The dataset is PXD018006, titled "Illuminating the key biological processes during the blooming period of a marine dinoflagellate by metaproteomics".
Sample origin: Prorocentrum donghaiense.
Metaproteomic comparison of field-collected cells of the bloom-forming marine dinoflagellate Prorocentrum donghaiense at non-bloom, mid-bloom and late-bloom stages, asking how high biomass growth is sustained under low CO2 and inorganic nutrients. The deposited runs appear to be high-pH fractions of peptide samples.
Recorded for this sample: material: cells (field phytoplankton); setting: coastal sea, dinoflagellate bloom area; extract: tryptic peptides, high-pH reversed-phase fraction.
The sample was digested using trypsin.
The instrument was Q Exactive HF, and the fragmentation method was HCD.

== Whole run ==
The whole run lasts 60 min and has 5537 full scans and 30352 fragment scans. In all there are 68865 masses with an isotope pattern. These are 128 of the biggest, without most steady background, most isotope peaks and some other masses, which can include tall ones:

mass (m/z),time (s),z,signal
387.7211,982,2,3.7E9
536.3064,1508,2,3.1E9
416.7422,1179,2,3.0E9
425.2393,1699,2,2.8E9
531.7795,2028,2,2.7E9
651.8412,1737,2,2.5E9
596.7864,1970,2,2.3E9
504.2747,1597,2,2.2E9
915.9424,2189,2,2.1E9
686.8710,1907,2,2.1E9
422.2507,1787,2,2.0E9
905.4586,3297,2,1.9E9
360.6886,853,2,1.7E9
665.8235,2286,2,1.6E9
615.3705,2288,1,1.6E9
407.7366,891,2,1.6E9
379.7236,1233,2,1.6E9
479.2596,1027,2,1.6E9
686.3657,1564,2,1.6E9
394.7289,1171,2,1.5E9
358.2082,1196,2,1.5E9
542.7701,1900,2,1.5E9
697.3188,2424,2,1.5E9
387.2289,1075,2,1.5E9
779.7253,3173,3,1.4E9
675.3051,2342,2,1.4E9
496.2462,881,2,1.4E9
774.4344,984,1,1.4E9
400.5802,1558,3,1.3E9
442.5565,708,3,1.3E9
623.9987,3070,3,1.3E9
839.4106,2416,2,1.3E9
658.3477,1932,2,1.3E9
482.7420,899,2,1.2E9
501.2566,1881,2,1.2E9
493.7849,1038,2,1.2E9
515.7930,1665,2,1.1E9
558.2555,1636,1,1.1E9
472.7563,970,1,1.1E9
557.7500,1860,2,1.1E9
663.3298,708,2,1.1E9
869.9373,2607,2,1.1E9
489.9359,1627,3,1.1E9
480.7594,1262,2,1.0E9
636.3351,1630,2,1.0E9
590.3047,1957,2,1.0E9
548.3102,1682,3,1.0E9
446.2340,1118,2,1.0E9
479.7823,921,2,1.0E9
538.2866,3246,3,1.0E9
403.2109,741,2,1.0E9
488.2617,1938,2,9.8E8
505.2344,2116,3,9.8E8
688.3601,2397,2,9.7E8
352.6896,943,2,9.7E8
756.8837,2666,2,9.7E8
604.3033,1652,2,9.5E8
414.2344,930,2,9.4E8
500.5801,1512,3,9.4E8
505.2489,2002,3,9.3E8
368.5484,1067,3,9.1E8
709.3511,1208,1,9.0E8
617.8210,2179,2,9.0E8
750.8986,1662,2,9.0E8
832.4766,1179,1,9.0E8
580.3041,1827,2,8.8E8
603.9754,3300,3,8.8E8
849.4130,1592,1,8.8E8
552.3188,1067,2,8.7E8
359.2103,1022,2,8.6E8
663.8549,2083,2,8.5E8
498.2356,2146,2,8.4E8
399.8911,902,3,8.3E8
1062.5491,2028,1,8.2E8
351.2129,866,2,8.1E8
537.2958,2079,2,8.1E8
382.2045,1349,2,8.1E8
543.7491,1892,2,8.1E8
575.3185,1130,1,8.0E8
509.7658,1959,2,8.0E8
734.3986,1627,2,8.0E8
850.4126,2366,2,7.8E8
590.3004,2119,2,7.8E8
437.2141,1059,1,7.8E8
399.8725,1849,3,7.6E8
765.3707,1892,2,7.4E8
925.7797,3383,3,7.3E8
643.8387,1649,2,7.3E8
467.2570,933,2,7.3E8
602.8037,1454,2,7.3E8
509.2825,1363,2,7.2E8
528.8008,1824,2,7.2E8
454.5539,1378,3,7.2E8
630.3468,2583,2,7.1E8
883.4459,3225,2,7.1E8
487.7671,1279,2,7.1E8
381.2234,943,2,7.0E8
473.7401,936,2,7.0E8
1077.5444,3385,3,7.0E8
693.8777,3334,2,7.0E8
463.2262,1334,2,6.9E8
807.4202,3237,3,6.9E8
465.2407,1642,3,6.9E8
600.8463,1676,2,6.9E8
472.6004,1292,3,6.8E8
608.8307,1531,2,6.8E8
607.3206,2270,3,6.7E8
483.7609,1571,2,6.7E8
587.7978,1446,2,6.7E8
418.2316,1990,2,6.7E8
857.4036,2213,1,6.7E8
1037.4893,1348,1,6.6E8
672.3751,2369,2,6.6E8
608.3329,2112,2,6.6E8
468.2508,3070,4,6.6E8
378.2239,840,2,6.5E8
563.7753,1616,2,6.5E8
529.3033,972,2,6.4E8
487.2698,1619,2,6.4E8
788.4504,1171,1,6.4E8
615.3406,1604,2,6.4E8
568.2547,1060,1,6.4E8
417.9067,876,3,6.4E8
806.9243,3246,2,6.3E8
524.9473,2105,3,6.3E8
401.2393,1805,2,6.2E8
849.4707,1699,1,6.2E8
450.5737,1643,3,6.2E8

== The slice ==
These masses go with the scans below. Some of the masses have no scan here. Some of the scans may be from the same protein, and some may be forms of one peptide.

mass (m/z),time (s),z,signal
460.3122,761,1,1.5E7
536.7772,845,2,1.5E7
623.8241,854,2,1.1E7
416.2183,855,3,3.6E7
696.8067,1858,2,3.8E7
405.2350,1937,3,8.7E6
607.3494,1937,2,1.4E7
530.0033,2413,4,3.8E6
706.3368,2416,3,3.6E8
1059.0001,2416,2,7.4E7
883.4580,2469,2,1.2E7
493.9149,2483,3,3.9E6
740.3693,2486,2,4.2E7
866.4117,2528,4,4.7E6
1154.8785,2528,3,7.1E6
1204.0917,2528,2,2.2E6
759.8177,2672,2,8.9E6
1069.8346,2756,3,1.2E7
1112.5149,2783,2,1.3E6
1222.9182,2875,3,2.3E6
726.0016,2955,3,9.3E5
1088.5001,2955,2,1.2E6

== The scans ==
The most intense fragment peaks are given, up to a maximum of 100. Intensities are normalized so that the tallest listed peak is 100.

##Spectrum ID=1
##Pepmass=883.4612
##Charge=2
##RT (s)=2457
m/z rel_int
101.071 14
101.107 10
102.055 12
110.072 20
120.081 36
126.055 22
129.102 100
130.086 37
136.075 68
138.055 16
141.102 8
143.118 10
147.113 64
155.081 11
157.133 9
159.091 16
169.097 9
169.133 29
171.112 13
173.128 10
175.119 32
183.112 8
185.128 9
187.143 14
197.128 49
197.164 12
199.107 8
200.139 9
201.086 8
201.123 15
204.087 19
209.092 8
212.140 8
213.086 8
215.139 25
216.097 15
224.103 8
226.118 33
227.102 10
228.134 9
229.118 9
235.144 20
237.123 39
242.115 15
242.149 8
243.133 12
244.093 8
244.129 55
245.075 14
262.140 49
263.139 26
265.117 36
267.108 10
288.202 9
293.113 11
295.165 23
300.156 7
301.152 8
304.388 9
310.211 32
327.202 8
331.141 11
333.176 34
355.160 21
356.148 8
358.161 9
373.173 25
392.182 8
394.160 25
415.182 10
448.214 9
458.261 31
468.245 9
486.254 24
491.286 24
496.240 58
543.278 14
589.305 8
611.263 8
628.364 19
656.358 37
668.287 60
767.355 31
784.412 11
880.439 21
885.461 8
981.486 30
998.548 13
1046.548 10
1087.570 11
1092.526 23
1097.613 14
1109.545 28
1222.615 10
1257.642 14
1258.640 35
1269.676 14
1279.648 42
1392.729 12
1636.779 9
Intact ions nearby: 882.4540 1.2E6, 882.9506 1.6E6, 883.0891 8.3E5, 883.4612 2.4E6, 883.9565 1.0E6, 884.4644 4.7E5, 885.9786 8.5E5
Annotation: 147.113: y1 +K, 262.140: y2 +D, 333.176: y3 +A, 496.240: y4 +Y, 611.263: y5 +D, 668.287: y6 +G, 767.355: y7 +V, 880.439: y8 +L, 981.486: y9 +T, 1109.545: y10 +Q, 1222.615: y11 +I, 1279.648: y12 +G, 1392.729: y13 +I, 244.129: b2 +KD, 373.173: b3 +E, 486.254: b4 +I, 543.278: b5 +G, 656.358: b6 +I, 784.412: b7 +Q, 885.461: b8 +T, 998.548: b9 +L, 1097.613: b10 +V, 1269.676: b12 +GD, 129.102: y1-H2O, 130.086: y1-NH3, 1092.526: y10-NH3, 226.118: b2-H2O, 227.102: b2-NH3, 355.160: b3-H2O, 356.148: b3-NH3, 468.245: b4-H2O, 101.107: a1, 458.261: a4, 628.364: a6, 143.118: internal IG-CO, 171.112: internal IG, 187.143: internal TL-CO, 197.128: internal TL-H2O, 215.139: internal TL, 242.149: internal IQ, 243.133: internal EI, 245.075: internal DE, 300.156: internal EIG, 358.161: internal DEI, 415.182: internal DEIG, 101.071: Imm-Q, 102.055: Imm-E, 136.075: Imm-Y
Best hit: KDEIGIQTLVGDYADK via the M+1 peak
Confidence: 99%

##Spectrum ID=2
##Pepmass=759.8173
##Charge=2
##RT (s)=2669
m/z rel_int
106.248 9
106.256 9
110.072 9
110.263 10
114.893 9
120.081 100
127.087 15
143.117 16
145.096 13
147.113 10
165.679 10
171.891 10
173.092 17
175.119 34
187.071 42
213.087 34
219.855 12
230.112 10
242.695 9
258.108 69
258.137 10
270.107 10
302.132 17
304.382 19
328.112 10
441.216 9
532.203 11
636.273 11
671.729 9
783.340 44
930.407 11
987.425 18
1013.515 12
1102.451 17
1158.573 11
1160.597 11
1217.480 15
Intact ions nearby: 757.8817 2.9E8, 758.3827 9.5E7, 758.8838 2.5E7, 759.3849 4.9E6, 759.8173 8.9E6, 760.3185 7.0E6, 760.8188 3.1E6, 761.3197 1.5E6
Annotation: 175.119: y1 +R, 636.273: y5, 783.340: y6 +F, 930.407: y7 +F, 987.425: y8 +G, 1102.451: y9 +D, 1217.480: y10 +D, 532.203: b5, 270.107: internal GPD, 328.112: internal PDD, 120.081: Imm-F
Best hit: FGPDDGFFNTMDR
Confidence: 98%

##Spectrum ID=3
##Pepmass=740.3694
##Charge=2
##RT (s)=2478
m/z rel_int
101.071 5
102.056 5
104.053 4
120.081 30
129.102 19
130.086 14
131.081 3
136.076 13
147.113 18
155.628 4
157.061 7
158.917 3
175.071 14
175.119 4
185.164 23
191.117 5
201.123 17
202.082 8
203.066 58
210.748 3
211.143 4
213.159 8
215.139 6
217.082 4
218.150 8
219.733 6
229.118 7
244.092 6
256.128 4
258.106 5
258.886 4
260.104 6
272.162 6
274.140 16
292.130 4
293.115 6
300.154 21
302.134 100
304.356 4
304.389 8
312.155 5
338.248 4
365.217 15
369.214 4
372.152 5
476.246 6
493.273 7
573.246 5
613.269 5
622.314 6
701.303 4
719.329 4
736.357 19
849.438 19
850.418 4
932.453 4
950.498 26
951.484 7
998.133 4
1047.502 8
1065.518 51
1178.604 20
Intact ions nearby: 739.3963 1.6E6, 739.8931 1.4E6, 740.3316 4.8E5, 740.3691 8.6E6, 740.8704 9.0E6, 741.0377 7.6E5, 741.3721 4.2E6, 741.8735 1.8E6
Annotation: 147.113: y1 +K, 218.150: y2 +A, 365.217: y3 +F, 493.273: y4 +Q, 622.314: y5 +E, 736.357: y6 +N, 849.438: y7 +I, 950.498: y8 +T, 1065.518: y9 +D, 1178.604: y10 +I, 203.066: b2 +SD, 302.134: b3 +V, 129.102: y1-H2O, 130.086: y1-NH3, 201.123: y2-NH3, 476.246: y4-NH3, 719.329: y6-NH3, 1047.502: y9-H2O, 175.071: a2, 274.140: a3, 185.164: internal VI-CO, 213.159: internal VI, 215.139: internal TI, 217.082: internal DT, 229.118: internal ID, 244.092: internal NE, 258.106: internal EQ, 372.152: internal NEQ, 101.071: Imm-Q, 102.056: Imm-E, 120.081: Imm-F
Best hit: SDVIDTINEQFAK
Confidence: 99%

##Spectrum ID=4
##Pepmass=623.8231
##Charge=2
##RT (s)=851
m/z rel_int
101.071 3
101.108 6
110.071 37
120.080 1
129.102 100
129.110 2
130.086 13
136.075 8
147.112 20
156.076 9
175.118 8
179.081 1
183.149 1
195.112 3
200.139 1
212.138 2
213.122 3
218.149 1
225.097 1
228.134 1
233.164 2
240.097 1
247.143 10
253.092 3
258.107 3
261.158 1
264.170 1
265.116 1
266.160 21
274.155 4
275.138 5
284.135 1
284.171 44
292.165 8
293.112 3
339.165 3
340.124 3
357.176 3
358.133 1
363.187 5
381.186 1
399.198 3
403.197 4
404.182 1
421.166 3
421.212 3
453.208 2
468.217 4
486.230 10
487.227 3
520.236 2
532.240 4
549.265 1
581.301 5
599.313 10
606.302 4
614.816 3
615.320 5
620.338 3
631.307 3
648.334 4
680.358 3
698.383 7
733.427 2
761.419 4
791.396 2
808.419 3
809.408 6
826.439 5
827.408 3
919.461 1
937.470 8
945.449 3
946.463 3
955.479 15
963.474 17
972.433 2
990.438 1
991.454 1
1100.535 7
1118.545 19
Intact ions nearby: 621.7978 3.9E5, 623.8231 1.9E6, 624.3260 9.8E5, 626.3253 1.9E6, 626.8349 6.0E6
Annotation: 147.112: y1 +K, 284.171: y2 +H, 399.198: y3 +D, 486.230: y4 +S, 599.313: y5 +L, 698.383: y6 +V, 826.439: y7 +Q, 955.479: y8 +E, 1118.545: y9 +Y, 292.165: b2 +KY, 421.212: b3 +E, 549.265: b4 +Q, 648.334: b5 +V, 761.419: b6 +L, 963.474: b8 +SD, 1100.535: b9 +H, 129.102: y1-H2O, 130.086: y1-NH3, 266.160: y2-H2O, 381.186: y3-H2O, 468.217: y4-H2O, 581.301: y5-H2O, 809.408: y7-NH3, 937.470: y8-H2O, 274.155: b2-H2O, 275.138: b2-NH3, 403.197: b3-H2O, 404.182: b3-NH3, 532.240: b4-NH3, 631.307: b5-NH3, 101.108: a1, 264.170: a2, 620.338: a5, 733.427: a6, 614.816: precursor-H2O++, 200.139: internal QV-CO, 225.097: internal DH-CO, 228.134: internal QV, 240.097: internal EQ-H2O, 253.092: internal DH, 258.107: internal EQ, 265.116: internal YE-CO, 293.112: internal YE, 339.165: internal EQV-H2O, 340.124: internal SDH, 357.176: internal EQV, 453.208: internal LSDH, 520.236: internal YEQV, 101.071: Imm-Q, 110.071: Imm-H, 136.075: Imm-Y, 615.320: precursor-H2O++ iso1
Best hit: KYEQVLSDHK
Confidence: 99%

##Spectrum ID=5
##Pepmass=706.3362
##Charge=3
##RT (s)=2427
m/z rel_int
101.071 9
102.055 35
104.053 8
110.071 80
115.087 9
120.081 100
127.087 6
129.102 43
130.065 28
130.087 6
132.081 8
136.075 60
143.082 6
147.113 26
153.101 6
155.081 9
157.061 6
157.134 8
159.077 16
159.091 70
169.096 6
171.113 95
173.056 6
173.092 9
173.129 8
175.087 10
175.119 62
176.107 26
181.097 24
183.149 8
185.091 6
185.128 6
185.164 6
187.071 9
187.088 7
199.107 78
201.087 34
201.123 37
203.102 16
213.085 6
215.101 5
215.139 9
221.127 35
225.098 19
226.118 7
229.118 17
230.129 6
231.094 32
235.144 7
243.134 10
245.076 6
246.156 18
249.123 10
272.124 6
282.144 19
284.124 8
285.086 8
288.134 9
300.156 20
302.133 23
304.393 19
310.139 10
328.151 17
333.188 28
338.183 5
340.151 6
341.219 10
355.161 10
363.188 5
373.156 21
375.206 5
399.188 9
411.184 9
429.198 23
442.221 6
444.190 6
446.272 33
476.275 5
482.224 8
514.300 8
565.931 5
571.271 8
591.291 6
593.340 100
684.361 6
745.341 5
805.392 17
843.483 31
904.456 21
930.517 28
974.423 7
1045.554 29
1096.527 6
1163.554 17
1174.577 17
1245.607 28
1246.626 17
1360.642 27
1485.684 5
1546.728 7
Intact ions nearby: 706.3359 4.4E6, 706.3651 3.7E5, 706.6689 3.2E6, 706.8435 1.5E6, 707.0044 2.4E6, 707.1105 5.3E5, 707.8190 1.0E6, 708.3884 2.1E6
Annotation: 175.119: y1 +R, 246.156: y2 +A, 333.188: y3 +S, 446.272: y4 +L, 593.340: y5 +F, 843.483: y7 +HI, 930.517: y8 +S, 1174.577: y10 +ED, 1360.642: y12 +DA, 1546.728: y13 +W, 199.107: b2 +TP, 300.156: b3 +T, 429.198: b4 +E, 571.271: b6 +AA, 181.097: b2-H2O, 282.144: b3-H2O, 411.184: b4-H2O, 482.224: b5-H2O, 171.113: a2, 115.087: internal AA-CO, 143.082: internal AA, 159.077: internal SA, 173.092: internal EA-CO, 173.129: internal LS-CO, 187.071: internal DA, 201.087: internal EA, 201.123: internal LS, 225.098: internal SH, 245.076: internal ED, 272.124: internal EAA, 284.124: internal TEA-H2O, 302.133: internal TEA, 310.139: internal PTE-H2O, 328.151: internal PTE, 338.183: internal SHI, 399.188: internal PTEA, 444.190: internal AAWD, 102.055: Imm-E, 110.071: Imm-H, 120.081: Imm-F, 159.091: Imm-W
Best hit: TPTEAAWDAEDSHIFLSAR
Confidence: 99%

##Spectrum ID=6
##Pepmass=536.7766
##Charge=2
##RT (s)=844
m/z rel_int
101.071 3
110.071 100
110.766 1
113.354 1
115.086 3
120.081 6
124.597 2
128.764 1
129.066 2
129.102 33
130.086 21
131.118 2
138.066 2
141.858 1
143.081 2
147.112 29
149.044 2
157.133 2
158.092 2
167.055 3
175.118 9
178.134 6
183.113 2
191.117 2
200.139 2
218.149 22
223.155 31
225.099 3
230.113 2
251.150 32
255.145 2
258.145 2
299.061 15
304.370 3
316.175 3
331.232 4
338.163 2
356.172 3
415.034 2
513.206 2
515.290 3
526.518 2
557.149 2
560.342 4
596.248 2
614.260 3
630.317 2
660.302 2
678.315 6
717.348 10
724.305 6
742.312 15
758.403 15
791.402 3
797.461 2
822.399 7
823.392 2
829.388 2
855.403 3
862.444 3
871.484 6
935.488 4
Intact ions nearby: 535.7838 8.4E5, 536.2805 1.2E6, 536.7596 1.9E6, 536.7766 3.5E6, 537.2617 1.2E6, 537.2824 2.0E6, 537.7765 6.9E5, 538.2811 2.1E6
Annotation: 147.112: y1 +K, 218.149: y2 +A, 331.232: y3 +L, 560.342: y5 +TQ, 822.399: y7 +M[Oxidation]D, 935.488: y8 +L, 251.150: b2 +HL, 513.206: b4 +M[Oxidation]D, 614.260: b5 +T, 742.312: b6 +Q, 855.403: b7 +L, 129.102: y1-H2O, 130.086: y1-NH3, 200.139: y2-H2O, 758.403: y7-CH4SO, 871.484: y8-CH4SO, 596.248: b5-H2O, 678.315: b6-CH4SO, 724.305: b6-H2O, 791.402: b7-CH4SO, 862.444: b8-CH4SO, 223.155: a2, 230.113: internal TQ, 101.071: Imm-Q, 110.071: Imm-H
Best hit: HLM[Oxidation]DTQLAK
Confidence: 99%

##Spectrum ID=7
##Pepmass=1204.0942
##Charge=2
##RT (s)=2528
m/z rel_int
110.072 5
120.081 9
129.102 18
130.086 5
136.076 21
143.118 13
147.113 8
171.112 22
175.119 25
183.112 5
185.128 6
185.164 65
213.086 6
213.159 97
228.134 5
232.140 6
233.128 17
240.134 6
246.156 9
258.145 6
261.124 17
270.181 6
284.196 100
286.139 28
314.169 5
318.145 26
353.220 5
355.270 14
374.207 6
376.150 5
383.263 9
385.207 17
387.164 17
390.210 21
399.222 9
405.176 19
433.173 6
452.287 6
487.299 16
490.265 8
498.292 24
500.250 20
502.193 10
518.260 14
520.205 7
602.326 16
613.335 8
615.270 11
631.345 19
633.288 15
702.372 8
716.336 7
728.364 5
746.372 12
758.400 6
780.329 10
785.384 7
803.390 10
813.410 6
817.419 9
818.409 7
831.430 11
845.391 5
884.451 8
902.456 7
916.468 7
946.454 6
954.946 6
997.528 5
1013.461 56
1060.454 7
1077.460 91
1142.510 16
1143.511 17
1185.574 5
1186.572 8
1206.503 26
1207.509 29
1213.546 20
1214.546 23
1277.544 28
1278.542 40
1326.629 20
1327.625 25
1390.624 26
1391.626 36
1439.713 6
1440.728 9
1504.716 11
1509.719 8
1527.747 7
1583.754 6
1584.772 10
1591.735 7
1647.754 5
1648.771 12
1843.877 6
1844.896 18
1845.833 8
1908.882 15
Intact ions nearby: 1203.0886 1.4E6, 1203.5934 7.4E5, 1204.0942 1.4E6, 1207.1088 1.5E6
Annotation: 175.119: y1 +R, 246.156: y2 +A, 390.210: y4 +GS, 633.288: y6 +NE, 780.329: y7 +M[Oxidation], 1077.460: y10 +PAE, 1206.503: y11 +E, 1277.544: y12 +A, 1390.624: y13 +L, 1647.754: y16 +GSI, 213.159: b2 +IV, 284.196: b3 +A, 383.263: b4 +V, 498.292: b5 +D, 758.400: b7 +PY, 902.456: b9 +GS, 1013.461: y10-CH4SO, 1142.510: y11-CH4SO, 1213.546: y12-CH4SO, 1326.629: y13-CH4SO, 1439.713: y14-CH4SO, 1583.754: y16-CH4SO, 1843.877: y18-CH4SO, 884.451: b9-H2O, 997.528: b10-H2O, 185.164: a2, 355.270: a4, 240.134: internal GSI-H2O, 258.145: internal GSI, 270.181: internal VAV, 286.139: internal AVD, 314.169: internal LAE, 318.145: internal PYG, 376.150: internal DPY, 385.207: internal VAVD, 405.176: internal PYGS, 433.173: internal DPYG, 518.260: internal PYGSI, 631.345: internal PYGSIL, 136.076: Imm-Y, 1143.511: y11-CH4SO iso1, 1207.509: y11 iso1, 1214.546: y12-CH4SO iso1, 1278.542: y12 iso1, 1327.625: y13-CH4SO iso1, 1391.626: y13 iso1, 1440.728: y14-CH4SO iso1, 1648.771: y16 iso1, 1844.896: y18-CH4SO iso1
Best hit: IVAVDPYGSILAEPAEM[Oxidation]NEGSAR via the M+2 peak
Confidence: 99%

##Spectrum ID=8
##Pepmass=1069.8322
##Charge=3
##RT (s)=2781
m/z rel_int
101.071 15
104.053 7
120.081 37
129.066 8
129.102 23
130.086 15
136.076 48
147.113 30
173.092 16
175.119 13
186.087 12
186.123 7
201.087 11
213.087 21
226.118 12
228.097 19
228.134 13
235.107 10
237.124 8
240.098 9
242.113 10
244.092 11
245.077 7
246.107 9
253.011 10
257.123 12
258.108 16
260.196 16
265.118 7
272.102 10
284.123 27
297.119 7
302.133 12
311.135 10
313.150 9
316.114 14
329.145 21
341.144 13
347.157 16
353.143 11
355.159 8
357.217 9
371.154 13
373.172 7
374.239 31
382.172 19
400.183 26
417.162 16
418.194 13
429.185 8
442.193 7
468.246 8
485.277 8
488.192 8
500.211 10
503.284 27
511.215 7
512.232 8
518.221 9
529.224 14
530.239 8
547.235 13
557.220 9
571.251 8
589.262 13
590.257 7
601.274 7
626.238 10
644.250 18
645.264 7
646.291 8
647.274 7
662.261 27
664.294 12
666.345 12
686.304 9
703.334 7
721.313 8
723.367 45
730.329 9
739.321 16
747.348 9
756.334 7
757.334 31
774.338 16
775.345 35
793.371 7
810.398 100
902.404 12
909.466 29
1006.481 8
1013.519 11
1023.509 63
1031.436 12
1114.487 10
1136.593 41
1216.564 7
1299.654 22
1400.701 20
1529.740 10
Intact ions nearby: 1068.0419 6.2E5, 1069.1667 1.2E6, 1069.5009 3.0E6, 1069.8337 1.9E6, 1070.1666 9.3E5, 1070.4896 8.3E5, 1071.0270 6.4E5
Annotation: 147.113: y1 +K, 260.196: y2 +L, 374.239: y3 +N, 503.284: y4 +E, 666.345: y5 +Y, 723.367: y6 +G, 810.398: y7 +S, 909.466: y8 +V, 1023.509: y9 +N, 1136.593: y10 +L, 1299.654: y11 +Y, 1400.701: y12 +T, 1529.740: y13 +E, 246.107: b3 +SSA, 347.157: b4 +T, 418.194: b5 +A, 547.235: b6 +E, 662.261: b7 +D, 775.345: b8 +L, 129.102: y1-H2O, 130.086: y1-NH3, 793.371: y7-NH3, 1006.481: y9-NH3, 228.097: b3-H2O, 329.145: b4-H2O, 400.183: b5-H2O, 529.224: b6-H2O, 644.250: b7-H2O, 757.334: b8-H2O, 747.348: a8, 129.066: internal AG, 173.092: internal AT, 186.087: internal GQ, 201.087: internal AE, 213.087: internal PD, 228.134: internal LN, 235.107: internal SF, 237.124: internal TY-CO, 240.098: internal QE-H2O, 244.092: internal EN, 245.077: internal ED, 257.123: internal QQ, 258.108: internal QE, 265.118: internal TY, 284.123: internal PDA, 302.133: internal TAE, 316.114: internal AED, 371.154: internal PDAS, 373.172: internal ATAE, 417.162: internal TAED, 518.221: internal PDASF, 589.262: internal PDASFA, 101.071: Imm-Q, 120.081: Imm-F, 136.076: Imm-Y
Best hit: SSATAEDLPDASFAGQQETYLNVSGYENLK via the M+2 peak
Confidence: 70%
Also possible: SSATAEDLPDASFAGQ[Deamidated]QETYLNVSGYENLK via the M+1 peak 15%; SSATAEDLPDASFAGQQ[Deamidated]ETYLNVSGYENLK via the M+1 peak 15%
A deamidated peptide is hard to tell from a heavier isotope of the unmodified one.

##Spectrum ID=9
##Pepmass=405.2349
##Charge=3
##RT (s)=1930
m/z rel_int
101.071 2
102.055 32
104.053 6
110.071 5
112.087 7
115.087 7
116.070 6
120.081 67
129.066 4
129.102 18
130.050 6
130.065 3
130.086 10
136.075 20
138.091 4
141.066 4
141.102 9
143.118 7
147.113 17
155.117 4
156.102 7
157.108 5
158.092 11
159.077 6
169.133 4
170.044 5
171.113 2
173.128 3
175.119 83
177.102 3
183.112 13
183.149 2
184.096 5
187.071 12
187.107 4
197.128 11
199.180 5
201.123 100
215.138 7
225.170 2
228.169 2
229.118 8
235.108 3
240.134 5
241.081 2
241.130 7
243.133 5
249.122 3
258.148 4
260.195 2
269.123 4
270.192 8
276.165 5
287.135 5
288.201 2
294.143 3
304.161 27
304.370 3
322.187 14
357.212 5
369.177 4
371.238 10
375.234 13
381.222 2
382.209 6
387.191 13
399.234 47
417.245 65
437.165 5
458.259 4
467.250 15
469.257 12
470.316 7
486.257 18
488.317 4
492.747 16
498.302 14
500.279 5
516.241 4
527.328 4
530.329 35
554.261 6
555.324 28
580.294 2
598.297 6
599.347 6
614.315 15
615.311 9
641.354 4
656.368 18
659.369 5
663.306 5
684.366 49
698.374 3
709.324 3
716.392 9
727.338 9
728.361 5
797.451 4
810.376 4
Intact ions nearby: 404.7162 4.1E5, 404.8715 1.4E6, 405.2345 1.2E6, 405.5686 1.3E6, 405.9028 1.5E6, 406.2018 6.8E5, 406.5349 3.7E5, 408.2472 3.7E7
Annotation: 175.119: y1 +R, 304.161: y2 +E, 417.245: y3 +L, 530.329: y4 +I, 659.369: y5 +E, 716.392: y6 +G, 270.192: b2 +RL, 399.234: b3 +E, 498.302: b4 +V, 555.324: b5 +G, 684.366: b6 +E, 797.451: b7 +I, 157.108: y1-H2O, 158.092: y1-NH3, 287.135: y2-NH3, 641.354: y5-H2O, 381.222: b3-H2O, 382.209: b3-NH3, 371.238: a3, 527.328: a5, 656.368: a6, 102.055: Imm-E, 112.087: Imm-R-NH3
Best hit: RLEVGEILER
Confidence: 99%

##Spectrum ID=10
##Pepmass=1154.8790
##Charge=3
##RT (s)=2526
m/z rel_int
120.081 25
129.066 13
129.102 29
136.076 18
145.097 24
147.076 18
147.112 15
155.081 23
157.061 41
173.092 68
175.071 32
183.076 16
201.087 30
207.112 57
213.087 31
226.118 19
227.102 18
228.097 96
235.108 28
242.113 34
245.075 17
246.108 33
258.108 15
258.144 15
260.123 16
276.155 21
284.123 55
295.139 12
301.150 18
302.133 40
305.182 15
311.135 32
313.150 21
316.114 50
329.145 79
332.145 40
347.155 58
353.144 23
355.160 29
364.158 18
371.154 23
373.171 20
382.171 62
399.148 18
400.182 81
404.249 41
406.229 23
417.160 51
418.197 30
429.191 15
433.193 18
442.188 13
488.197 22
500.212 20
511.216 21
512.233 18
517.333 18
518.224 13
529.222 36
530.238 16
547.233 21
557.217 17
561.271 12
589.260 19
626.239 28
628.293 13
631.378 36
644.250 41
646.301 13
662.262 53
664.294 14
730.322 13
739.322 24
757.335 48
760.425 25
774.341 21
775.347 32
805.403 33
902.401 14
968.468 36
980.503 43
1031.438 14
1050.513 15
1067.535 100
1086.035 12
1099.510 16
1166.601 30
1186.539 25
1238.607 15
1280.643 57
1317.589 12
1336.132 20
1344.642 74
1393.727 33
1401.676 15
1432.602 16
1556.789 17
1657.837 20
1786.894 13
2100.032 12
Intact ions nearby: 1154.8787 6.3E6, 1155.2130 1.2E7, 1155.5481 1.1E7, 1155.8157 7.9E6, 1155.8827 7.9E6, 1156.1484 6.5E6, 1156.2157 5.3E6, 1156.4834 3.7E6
Annotation: 147.112: y1 +K, 276.155: y2 +E, 404.249: y3 +K, 517.333: y4 +L, 631.378: y5 +N, 760.425: y6 +E, 980.503: y8 +GY, 1067.535: y9 +S, 1166.601: y10 +V, 1280.643: y11 +N, 1393.727: y12 +L, 1556.789: y13 +Y, 1657.837: y14 +T, 1786.894: y15 +E, 2100.032: y18 +GQQ, 1050.513: y18++, 1086.035: y19++ +A, 1238.607: y22++ +ASF, 1344.642: y24++ +PD, 175.071: b2 +SS, 246.108: b3 +A, 347.155: b4 +T, 418.197: b5 +A, 547.233: b6 +E, 662.262: b7 +D, 775.347: b8 +L, 129.102: y1-H2O, 258.144: y2-H2O, 1336.132: y24-NH3++, 157.061: b2-H2O, 228.097: b3-H2O, 329.145: b4-H2O, 400.182: b5-H2O, 529.222: b6-H2O, 644.250: b7-H2O, 757.335: b8-H2O, 147.076: a2, 129.066: internal AG, 145.097: internal AT-CO, 155.081: internal AT-H2O, 173.092: internal AT, 183.076: internal AE-H2O, 201.087: internal AE, 207.112: internal SF-CO, 213.087: internal PD, 235.108: internal SF, 242.113: internal SAT-H2O, 245.075: internal ED, 258.108: internal QE, 260.123: internal SAT, 284.123: internal PDA, 301.150: internal NVS, 302.133: internal TAE, 316.114: internal AED, 371.154: internal PDAS, 373.171: internal ATAE, 417.160: internal TAED, 518.224: internal PDASF, 589.260: internal PDASFA, 120.081: Imm-F, 136.076: Imm-Y
Best hit: SSATAEDLPDASFAGQQETYLNVSGYENLKEK
Confidence: 99%

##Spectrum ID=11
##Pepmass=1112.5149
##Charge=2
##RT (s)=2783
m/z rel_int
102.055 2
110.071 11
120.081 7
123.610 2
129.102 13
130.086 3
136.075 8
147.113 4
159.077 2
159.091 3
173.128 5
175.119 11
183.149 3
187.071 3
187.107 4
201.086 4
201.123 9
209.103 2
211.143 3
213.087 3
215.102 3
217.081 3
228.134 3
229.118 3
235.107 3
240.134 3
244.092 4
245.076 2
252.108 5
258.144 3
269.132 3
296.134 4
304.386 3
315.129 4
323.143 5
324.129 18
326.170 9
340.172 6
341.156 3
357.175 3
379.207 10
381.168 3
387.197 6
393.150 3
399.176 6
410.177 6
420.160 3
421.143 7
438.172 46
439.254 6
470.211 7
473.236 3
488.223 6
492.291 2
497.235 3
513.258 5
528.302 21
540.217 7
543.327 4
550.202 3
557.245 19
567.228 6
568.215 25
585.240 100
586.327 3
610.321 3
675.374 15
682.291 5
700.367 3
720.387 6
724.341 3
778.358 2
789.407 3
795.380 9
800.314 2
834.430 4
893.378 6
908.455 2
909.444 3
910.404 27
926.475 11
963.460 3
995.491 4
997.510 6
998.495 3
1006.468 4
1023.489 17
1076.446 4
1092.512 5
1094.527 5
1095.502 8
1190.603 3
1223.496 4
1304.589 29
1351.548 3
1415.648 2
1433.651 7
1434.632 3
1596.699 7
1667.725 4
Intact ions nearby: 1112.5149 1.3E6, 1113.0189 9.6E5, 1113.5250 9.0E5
Annotation: 175.119: y1 +R, 379.207: y3 +GF, 492.291: y4 +I, 720.387: y6 +PM, 834.430: y7 +N, 963.460: y8 +E, 1092.512: y9 +E, 1304.589: y11 +PD, 1596.699: y13 +YE, 1667.725: y14 +A, 201.123: b2 +SL, 610.321: b7-H2O, 173.128: a2, 102.055: Imm-E, 120.081: Imm-F, 136.075: Imm-Y
Best hit: SLIGGEAYEPDEENPMIGFR
Confidence: 98%

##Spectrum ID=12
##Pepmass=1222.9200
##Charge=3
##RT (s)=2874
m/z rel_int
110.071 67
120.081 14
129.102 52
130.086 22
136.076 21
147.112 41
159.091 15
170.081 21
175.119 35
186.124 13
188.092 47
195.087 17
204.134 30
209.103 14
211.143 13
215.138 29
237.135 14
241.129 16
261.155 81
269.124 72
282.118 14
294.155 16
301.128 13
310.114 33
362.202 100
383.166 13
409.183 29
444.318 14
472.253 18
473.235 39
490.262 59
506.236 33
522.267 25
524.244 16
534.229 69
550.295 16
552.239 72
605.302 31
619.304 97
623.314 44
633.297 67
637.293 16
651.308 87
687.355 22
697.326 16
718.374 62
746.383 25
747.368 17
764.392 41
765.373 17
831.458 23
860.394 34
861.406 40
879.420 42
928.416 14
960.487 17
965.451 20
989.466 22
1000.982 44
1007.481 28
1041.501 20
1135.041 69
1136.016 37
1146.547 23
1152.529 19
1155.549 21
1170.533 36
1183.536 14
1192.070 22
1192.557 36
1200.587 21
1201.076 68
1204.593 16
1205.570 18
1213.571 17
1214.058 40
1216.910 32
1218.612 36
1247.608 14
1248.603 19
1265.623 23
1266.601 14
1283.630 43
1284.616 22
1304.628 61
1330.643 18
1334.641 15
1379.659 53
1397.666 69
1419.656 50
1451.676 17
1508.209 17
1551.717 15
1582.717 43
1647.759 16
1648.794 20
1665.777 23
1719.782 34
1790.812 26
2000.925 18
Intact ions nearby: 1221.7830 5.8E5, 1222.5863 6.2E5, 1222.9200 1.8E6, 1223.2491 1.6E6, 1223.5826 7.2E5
Annotation: 147.112: y1 +K, 204.134: y2 +G, 261.155: y3 +G, 362.202: y4 +T, 490.262: y5 +Q, 619.304: y6 +E, 718.374: y7 +V, 831.458: y8 +I, 960.487: y9 +E, 1247.608: y12 +TGE, 1304.628: y13 +G, 1419.656: y14 +D, 1582.717: y15 +Y, 1719.782: y16 +H, 860.394: y16++, 1790.812: y17 +A, 1000.982: y19++ +PL, 1135.041: y22++ +PGN, 1192.070: y23++ +N, 1248.603: y24++ +L, 1451.676: y27++ +DQY, 1508.209: y28++ +L, 552.239: b5, 651.308: b6 +V, 764.392: b7 +L, 879.420: b8 +D, 1007.481: b9 +Q, 1170.533: b10 +Y, 1283.630: b11 +L, 1397.666: b12 +N, 1665.777: b15 +PGN, 129.102: y1-H2O, 130.086: y1-NH3, 186.124: y2-H2O, 472.253: y5-H2O, 473.235: y5-NH3, 1183.536: y23-NH3++, 534.229: b5-H2O, 633.297: b6-H2O, 746.383: b7-H2O, 747.368: b7-NH3, 861.406: b8-H2O, 989.466: b9-H2O, 1152.529: b10-H2O, 1265.623: b11-H2O, 1266.601: b11-NH3, 1379.659: b12-H2O, 1647.759: b15-H2O, 215.138: a2, 524.244: a5, 623.314: a6, 1216.910: precursor-NH3+++, 195.087: internal GH, 209.103: internal AH, 211.143: internal PL, 237.135: internal HV, 269.124: internal NPG, 294.155: internal GHV, 301.128: internal HY, 310.114: internal N[Deamidated]GH, 383.166: internal NPGN, 409.183: internal N[Deamidated]GHV, 550.295: internal PGNPLA, 697.326: internal PLAHYD, 110.071: Imm-H, 136.076: Imm-Y
Best hit: ELN[Deamidated]GHVLDQYLNPGNPLAHYDGTGEEIVEQTGGK via the M+1 peak
Confidence: 90%

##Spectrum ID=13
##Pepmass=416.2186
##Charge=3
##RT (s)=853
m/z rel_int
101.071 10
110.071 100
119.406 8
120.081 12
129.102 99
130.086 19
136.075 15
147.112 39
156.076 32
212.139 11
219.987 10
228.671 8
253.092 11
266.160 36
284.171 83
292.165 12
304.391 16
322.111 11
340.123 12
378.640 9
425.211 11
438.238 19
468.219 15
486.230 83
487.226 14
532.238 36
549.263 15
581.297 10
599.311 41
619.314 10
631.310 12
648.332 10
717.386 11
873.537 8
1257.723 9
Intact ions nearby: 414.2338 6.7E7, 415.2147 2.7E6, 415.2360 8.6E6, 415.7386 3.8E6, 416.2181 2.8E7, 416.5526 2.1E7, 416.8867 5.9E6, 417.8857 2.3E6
The same neutral mass as scan 4, in a different charge state and at about the same time. Recurring here: that scan's b2, b4, b5, y1, y2, y4 and y5.
Annotation: 147.112: y1 +K, 284.171: y2 +H, 486.230: y4 +SD, 599.311: y5 +L, 292.165: b2 +KY, 549.263: b4 +EQ, 648.332: b5 +V, 129.102: y1-H2O, 130.086: y1-NH3, 266.160: y2-H2O, 468.219: y4-H2O, 581.297: y5-H2O, 532.238: b4-NH3, 631.310: b5-NH3, 253.092: internal DH, 322.111: internal SDH-H2O, 340.123: internal SDH, 101.071: Imm-Q, 110.071: Imm-H, 136.075: Imm-Y
Best hit: KYEQVLSDHK
Confidence: 99%

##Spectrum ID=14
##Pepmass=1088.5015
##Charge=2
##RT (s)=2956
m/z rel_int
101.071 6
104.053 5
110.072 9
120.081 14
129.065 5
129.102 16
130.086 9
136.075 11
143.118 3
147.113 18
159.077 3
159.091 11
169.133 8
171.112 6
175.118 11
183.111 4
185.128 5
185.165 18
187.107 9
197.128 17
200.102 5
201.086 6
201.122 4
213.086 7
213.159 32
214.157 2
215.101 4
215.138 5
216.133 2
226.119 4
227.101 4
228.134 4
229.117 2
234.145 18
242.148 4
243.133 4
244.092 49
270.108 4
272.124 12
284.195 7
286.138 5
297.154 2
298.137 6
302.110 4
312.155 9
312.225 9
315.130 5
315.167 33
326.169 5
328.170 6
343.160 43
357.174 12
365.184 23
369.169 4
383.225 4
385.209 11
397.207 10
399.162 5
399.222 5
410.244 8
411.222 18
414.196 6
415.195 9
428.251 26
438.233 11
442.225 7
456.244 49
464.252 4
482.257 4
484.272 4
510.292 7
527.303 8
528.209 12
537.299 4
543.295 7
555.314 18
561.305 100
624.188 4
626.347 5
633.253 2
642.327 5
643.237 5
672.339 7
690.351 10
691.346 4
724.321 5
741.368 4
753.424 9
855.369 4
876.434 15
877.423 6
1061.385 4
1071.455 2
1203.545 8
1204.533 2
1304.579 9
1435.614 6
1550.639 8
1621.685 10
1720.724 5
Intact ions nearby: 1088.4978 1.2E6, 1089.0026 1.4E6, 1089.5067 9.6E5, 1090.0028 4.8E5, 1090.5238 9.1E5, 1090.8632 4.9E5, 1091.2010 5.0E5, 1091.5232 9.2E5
Annotation: 147.113: y1 +K, 234.145: y2 +S, 365.184: y3 +M, 464.252: y4 +V, 561.305: y5 +P, 690.351: y6 +E, 876.434: y7 +W, 1203.545: y10 +DPD, 1304.579: y11 +T, 1435.614: y12 +M, 1550.639: y13 +D, 1621.685: y14 +A, 1720.724: y15 +V, 129.065: b2 +AG, 244.092: b3 +D, 343.160: b4 +V, 456.244: b5 +L, 555.314: b6 +V, 626.347: b7 +A, 741.368: b8 +D, 129.102: y1-H2O, 130.086: y1-NH3, 216.133: y2-H2O, 543.295: y5-H2O, 672.339: y6-H2O, 438.233: b5-H2O, 537.299: b6-H2O, 101.071: a2, 315.167: a4, 428.251: a5, 143.118: internal VA-CO, 169.133: internal PV-CO, 171.112: internal VA, 185.165: internal VL-CO, 187.107: internal DV-CO, 197.128: internal PV, 213.086: internal DP, 213.159: internal VL, 215.101: internal DV, 227.101: internal EP, 272.124: internal GDV, 284.195: internal LVA, 286.138: internal VAD, 312.225: internal VLV, 326.169: internal EPV, 328.170: internal PVM, 385.209: internal GDVL, 399.222: internal LVAD, 528.209: internal PDWE, 104.053: Imm-M, 159.091: Imm-W
Best hit: AGDVLVADMTDPDWEPVMSK
Confidence: 99%

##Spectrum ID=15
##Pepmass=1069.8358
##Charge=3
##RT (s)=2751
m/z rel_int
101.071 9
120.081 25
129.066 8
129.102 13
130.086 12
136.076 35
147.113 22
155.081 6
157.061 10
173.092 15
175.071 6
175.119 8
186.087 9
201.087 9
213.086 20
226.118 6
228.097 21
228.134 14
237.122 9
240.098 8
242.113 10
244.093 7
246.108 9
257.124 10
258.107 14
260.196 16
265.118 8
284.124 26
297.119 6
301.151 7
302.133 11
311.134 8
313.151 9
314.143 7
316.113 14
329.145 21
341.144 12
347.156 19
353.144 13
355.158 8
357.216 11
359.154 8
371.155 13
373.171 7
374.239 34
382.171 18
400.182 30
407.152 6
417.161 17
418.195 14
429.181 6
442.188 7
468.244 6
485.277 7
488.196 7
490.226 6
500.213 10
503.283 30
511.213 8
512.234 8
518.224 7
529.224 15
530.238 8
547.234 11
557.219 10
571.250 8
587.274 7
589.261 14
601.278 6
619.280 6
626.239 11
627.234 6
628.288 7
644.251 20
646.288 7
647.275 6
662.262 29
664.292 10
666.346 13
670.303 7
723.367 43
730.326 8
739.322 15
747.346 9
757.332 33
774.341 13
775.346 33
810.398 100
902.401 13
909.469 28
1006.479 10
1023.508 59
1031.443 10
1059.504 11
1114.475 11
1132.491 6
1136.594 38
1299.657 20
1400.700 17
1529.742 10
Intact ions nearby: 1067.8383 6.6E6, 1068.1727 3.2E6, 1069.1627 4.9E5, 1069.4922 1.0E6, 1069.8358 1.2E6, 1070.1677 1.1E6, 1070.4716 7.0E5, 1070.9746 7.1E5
Annotation: 147.113: y1 +K, 260.196: y2 +L, 374.239: y3 +N, 503.283: y4 +E, 666.346: y5 +Y, 723.367: y6 +G, 810.398: y7 +S, 909.469: y8 +V, 1023.508: y9 +N, 1136.594: y10 +L, 1299.657: y11 +Y, 1400.700: y12 +T, 1529.742: y13 +E, 175.071: b2 +SS, 246.108: b3 +A, 347.156: b4 +T, 418.195: b5 +A, 547.234: b6 +E, 662.262: b7 +D, 775.346: b8 +L, 129.102: y1-H2O, 130.086: y1-NH3, 357.216: y3-NH3, 1006.479: y9-NH3, 157.061: b2-H2O, 228.097: b3-H2O, 329.145: b4-H2O, 400.182: b5-H2O, 529.224: b6-H2O, 644.251: b7-H2O, 757.332: b8-H2O, 747.346: a8, 129.066: internal AG, 155.081: internal AT-H2O, 173.092: internal AT, 186.087: internal GQ, 201.087: internal AE, 213.086: internal PD, 228.134: internal LN, 237.122: internal TY-CO, 240.098: internal QE-H2O, 244.093: internal EN, 257.124: internal QQ, 258.107: internal QE, 265.118: internal TY, 284.124: internal PDA, 301.151: internal NVS, 302.133: internal TAE, 314.143: internal GQQ, 316.113: internal AED, 341.144: internal QET-H2O, 359.154: internal QET, 371.155: internal PDAS, 373.171: internal ATAE, 417.161: internal TAED, 518.224: internal PDASF, 589.261: internal PDASFA, 101.071: Imm-Q, 120.081: Imm-F, 136.076: Imm-Y
Best hit: SSATAEDLPDASFAGQQETYLNVSGYENLK via the M+2 peak
Confidence: 98%

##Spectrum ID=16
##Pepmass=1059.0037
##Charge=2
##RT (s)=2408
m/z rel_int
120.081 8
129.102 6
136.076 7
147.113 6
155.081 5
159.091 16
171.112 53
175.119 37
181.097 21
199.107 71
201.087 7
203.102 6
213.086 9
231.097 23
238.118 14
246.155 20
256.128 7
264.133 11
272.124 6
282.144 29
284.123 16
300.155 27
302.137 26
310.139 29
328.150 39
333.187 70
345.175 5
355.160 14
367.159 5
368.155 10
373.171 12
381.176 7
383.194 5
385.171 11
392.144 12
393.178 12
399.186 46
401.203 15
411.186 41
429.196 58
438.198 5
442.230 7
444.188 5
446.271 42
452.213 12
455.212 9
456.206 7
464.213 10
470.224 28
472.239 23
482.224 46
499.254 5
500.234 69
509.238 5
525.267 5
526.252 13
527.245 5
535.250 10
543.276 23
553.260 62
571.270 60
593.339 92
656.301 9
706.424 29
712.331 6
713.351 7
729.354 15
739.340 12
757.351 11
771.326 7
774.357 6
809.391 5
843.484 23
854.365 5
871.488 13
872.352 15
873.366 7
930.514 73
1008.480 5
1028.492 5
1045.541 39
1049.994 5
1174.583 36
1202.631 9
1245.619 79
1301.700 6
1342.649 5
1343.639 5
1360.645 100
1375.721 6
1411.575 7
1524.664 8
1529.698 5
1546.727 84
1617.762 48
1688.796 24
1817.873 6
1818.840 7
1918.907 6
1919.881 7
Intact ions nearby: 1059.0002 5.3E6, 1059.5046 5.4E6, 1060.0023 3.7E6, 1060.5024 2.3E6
The same neutral mass as scan 5, in a different charge state and at about the same time. The peaks in common include that scan's y3, y4, y5, y7, y8, y10, y12 and y13.
Annotation: 175.119: y1 +R, 246.155: y2 +A, 333.187: y3 +S, 446.271: y4 +L, 593.339: y5 +F, 706.424: y6 +I, 843.484: y7 +H, 930.514: y8 +S, 1045.541: y9 +D, 1174.583: y10 +E, 1245.619: y11 +A, 1360.645: y12 +D, 1546.727: y13 +W, 1617.762: y14 +A, 809.391: y14++, 1688.796: y15 +A, 1008.480: y18++ +PTE, 199.107: b2 +TP, 300.155: b3 +T, 429.196: b4 +E, 500.234: b5 +A, 571.270: b6 +A, 757.351: b7 +W, 1411.575: b13, 1524.664: b14 +I, 1529.698: y13-NH3, 181.097: b2-H2O, 282.144: b3-H2O, 411.186: b4-H2O, 482.224: b5-H2O, 553.260: b6-H2O, 739.340: b7-H2O, 854.365: b8-H2O, 171.112: a2, 401.203: a4, 472.239: a5, 543.276: a6, 729.354: a7, 1049.994: precursor-H2O++, 201.087: internal EA, 203.102: internal TE-CO, 213.086: internal TE-H2O, 231.097: internal TE, 272.124: internal EAA, 310.139: internal PTE-H2O, 328.150: internal PTE, 373.171: internal TEAA, 399.186: internal PTEA, 444.188: internal AAWD, 470.224: internal PTEAA, 656.301: internal PTEAAW, 120.081: Imm-F, 159.091: Imm-W
Best hit: TPTEAAWDAEDSHIFLSAR
Confidence: 99%

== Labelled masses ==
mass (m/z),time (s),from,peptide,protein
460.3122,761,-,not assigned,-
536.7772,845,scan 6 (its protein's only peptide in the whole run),HLM[Oxidation]DTQLAK,RNase H type-1 domain-containing protein (A0ABN9WRH5) (rests on one peptide)
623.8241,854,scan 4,KYEQVLSDHK,PCI domain-containing protein (A0ABN9W960)
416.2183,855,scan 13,KYEQVLSDHK,PCI domain-containing protein (A0ABN9W960)
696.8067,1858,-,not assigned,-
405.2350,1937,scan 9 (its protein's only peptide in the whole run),RLEVGEILER,Uncharacterized protein (A0ABN9QLI2) (rests on one peptide)
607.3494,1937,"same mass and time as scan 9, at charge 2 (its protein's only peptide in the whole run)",RLEVGEILER,Uncharacterized protein (A0ABN9QLI2) (rests on one peptide)
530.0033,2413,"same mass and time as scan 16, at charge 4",TPTEAAWDAEDSHIFLSAR,Tryptophan synthase beta chain-like PALP domain-containing protein (A0ABN9SG27)
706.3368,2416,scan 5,TPTEAAWDAEDSHIFLSAR,Tryptophan synthase beta chain-like PALP domain-containing protein (A0ABN9SG27)
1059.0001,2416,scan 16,TPTEAAWDAEDSHIFLSAR,Tryptophan synthase beta chain-like PALP domain-containing protein (A0ABN9SG27)
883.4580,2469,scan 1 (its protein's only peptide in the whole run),KDEIGIQTLVGDYADK via the M+1 peak,Uncharacterized protein (A0ABN9VHX4) (rests on one peptide)
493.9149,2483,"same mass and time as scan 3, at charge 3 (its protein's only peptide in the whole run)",SDVIDTINEQFAK,Mei2-like C-terminal RNA recognition motif domain-containing protein (A0ABN9TTF9) (rests on one peptide)
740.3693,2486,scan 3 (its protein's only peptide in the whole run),SDVIDTINEQFAK,Mei2-like C-terminal RNA recognition motif domain-containing protein (A0ABN9TTF9) (rests on one peptide)
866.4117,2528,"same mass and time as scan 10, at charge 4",SSATAEDLPDASFAGQQETYLNVSGYENLKEK,"pyruvate, water dikinase (A0ABN9TR41)"
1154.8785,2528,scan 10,SSATAEDLPDASFAGQQETYLNVSGYENLKEK,"pyruvate, water dikinase (A0ABN9TR41)"
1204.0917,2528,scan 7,IVAVDPYGSILAEPAEM[Oxidation]NEGSAR via the M+2 peak,Tryptophan synthase beta chain-like PALP domain-containing protein (A0ABN9SG27)
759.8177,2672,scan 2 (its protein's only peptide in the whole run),FGPDDGFFNTMDR,Isochorismatase-like domain-containing protein (A0ABN9TXG5) (rests on one peptide)
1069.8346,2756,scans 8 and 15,SSATAEDLPDASFAGQQETYLNVSGYENLK via the M+2 peak,"pyruvate, water dikinase (A0ABN9TR41)"
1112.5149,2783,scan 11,SLIGGEAYEPDEENPMIGFR,"a variant or close relative of pyruvate, water dikinase (A0ABN9TR41)"
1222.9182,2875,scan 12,ELN[Deamidated]GHVLDQYLNPGNPLAHYDGTGEEIVEQTGGK via the M+1 peak,Tryptophan synthase beta chain-like PALP domain-containing protein (A0ABN9SG27)
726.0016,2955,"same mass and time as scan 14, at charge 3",AGDVLVADMTDPDWEPVMSK,"pyruvate, water dikinase (A0ABN9TR41)"
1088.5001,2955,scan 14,AGDVLVADMTDPDWEPVMSK,"pyruvate, water dikinase (A0ABN9TR41)"

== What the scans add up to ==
- Scans 5, 7, 12 and 16: 3 peptides of Tryptophan synthase beta chain-like PALP domain-containing protein (PCOR1329_LOCUS29382, A0ABN9SG27, Prorocentrum cordatum). These scans cover residues 197-215, 219-252 and 282-304 of its 433 residues.
- Scans 8, 10, 11, 14 and 15: 4 peptides of pyruvate, water dikinase (PCOR1329_LOCUS41123, A0ABN9TR41, Prorocentrum cordatum) or of its close relatives.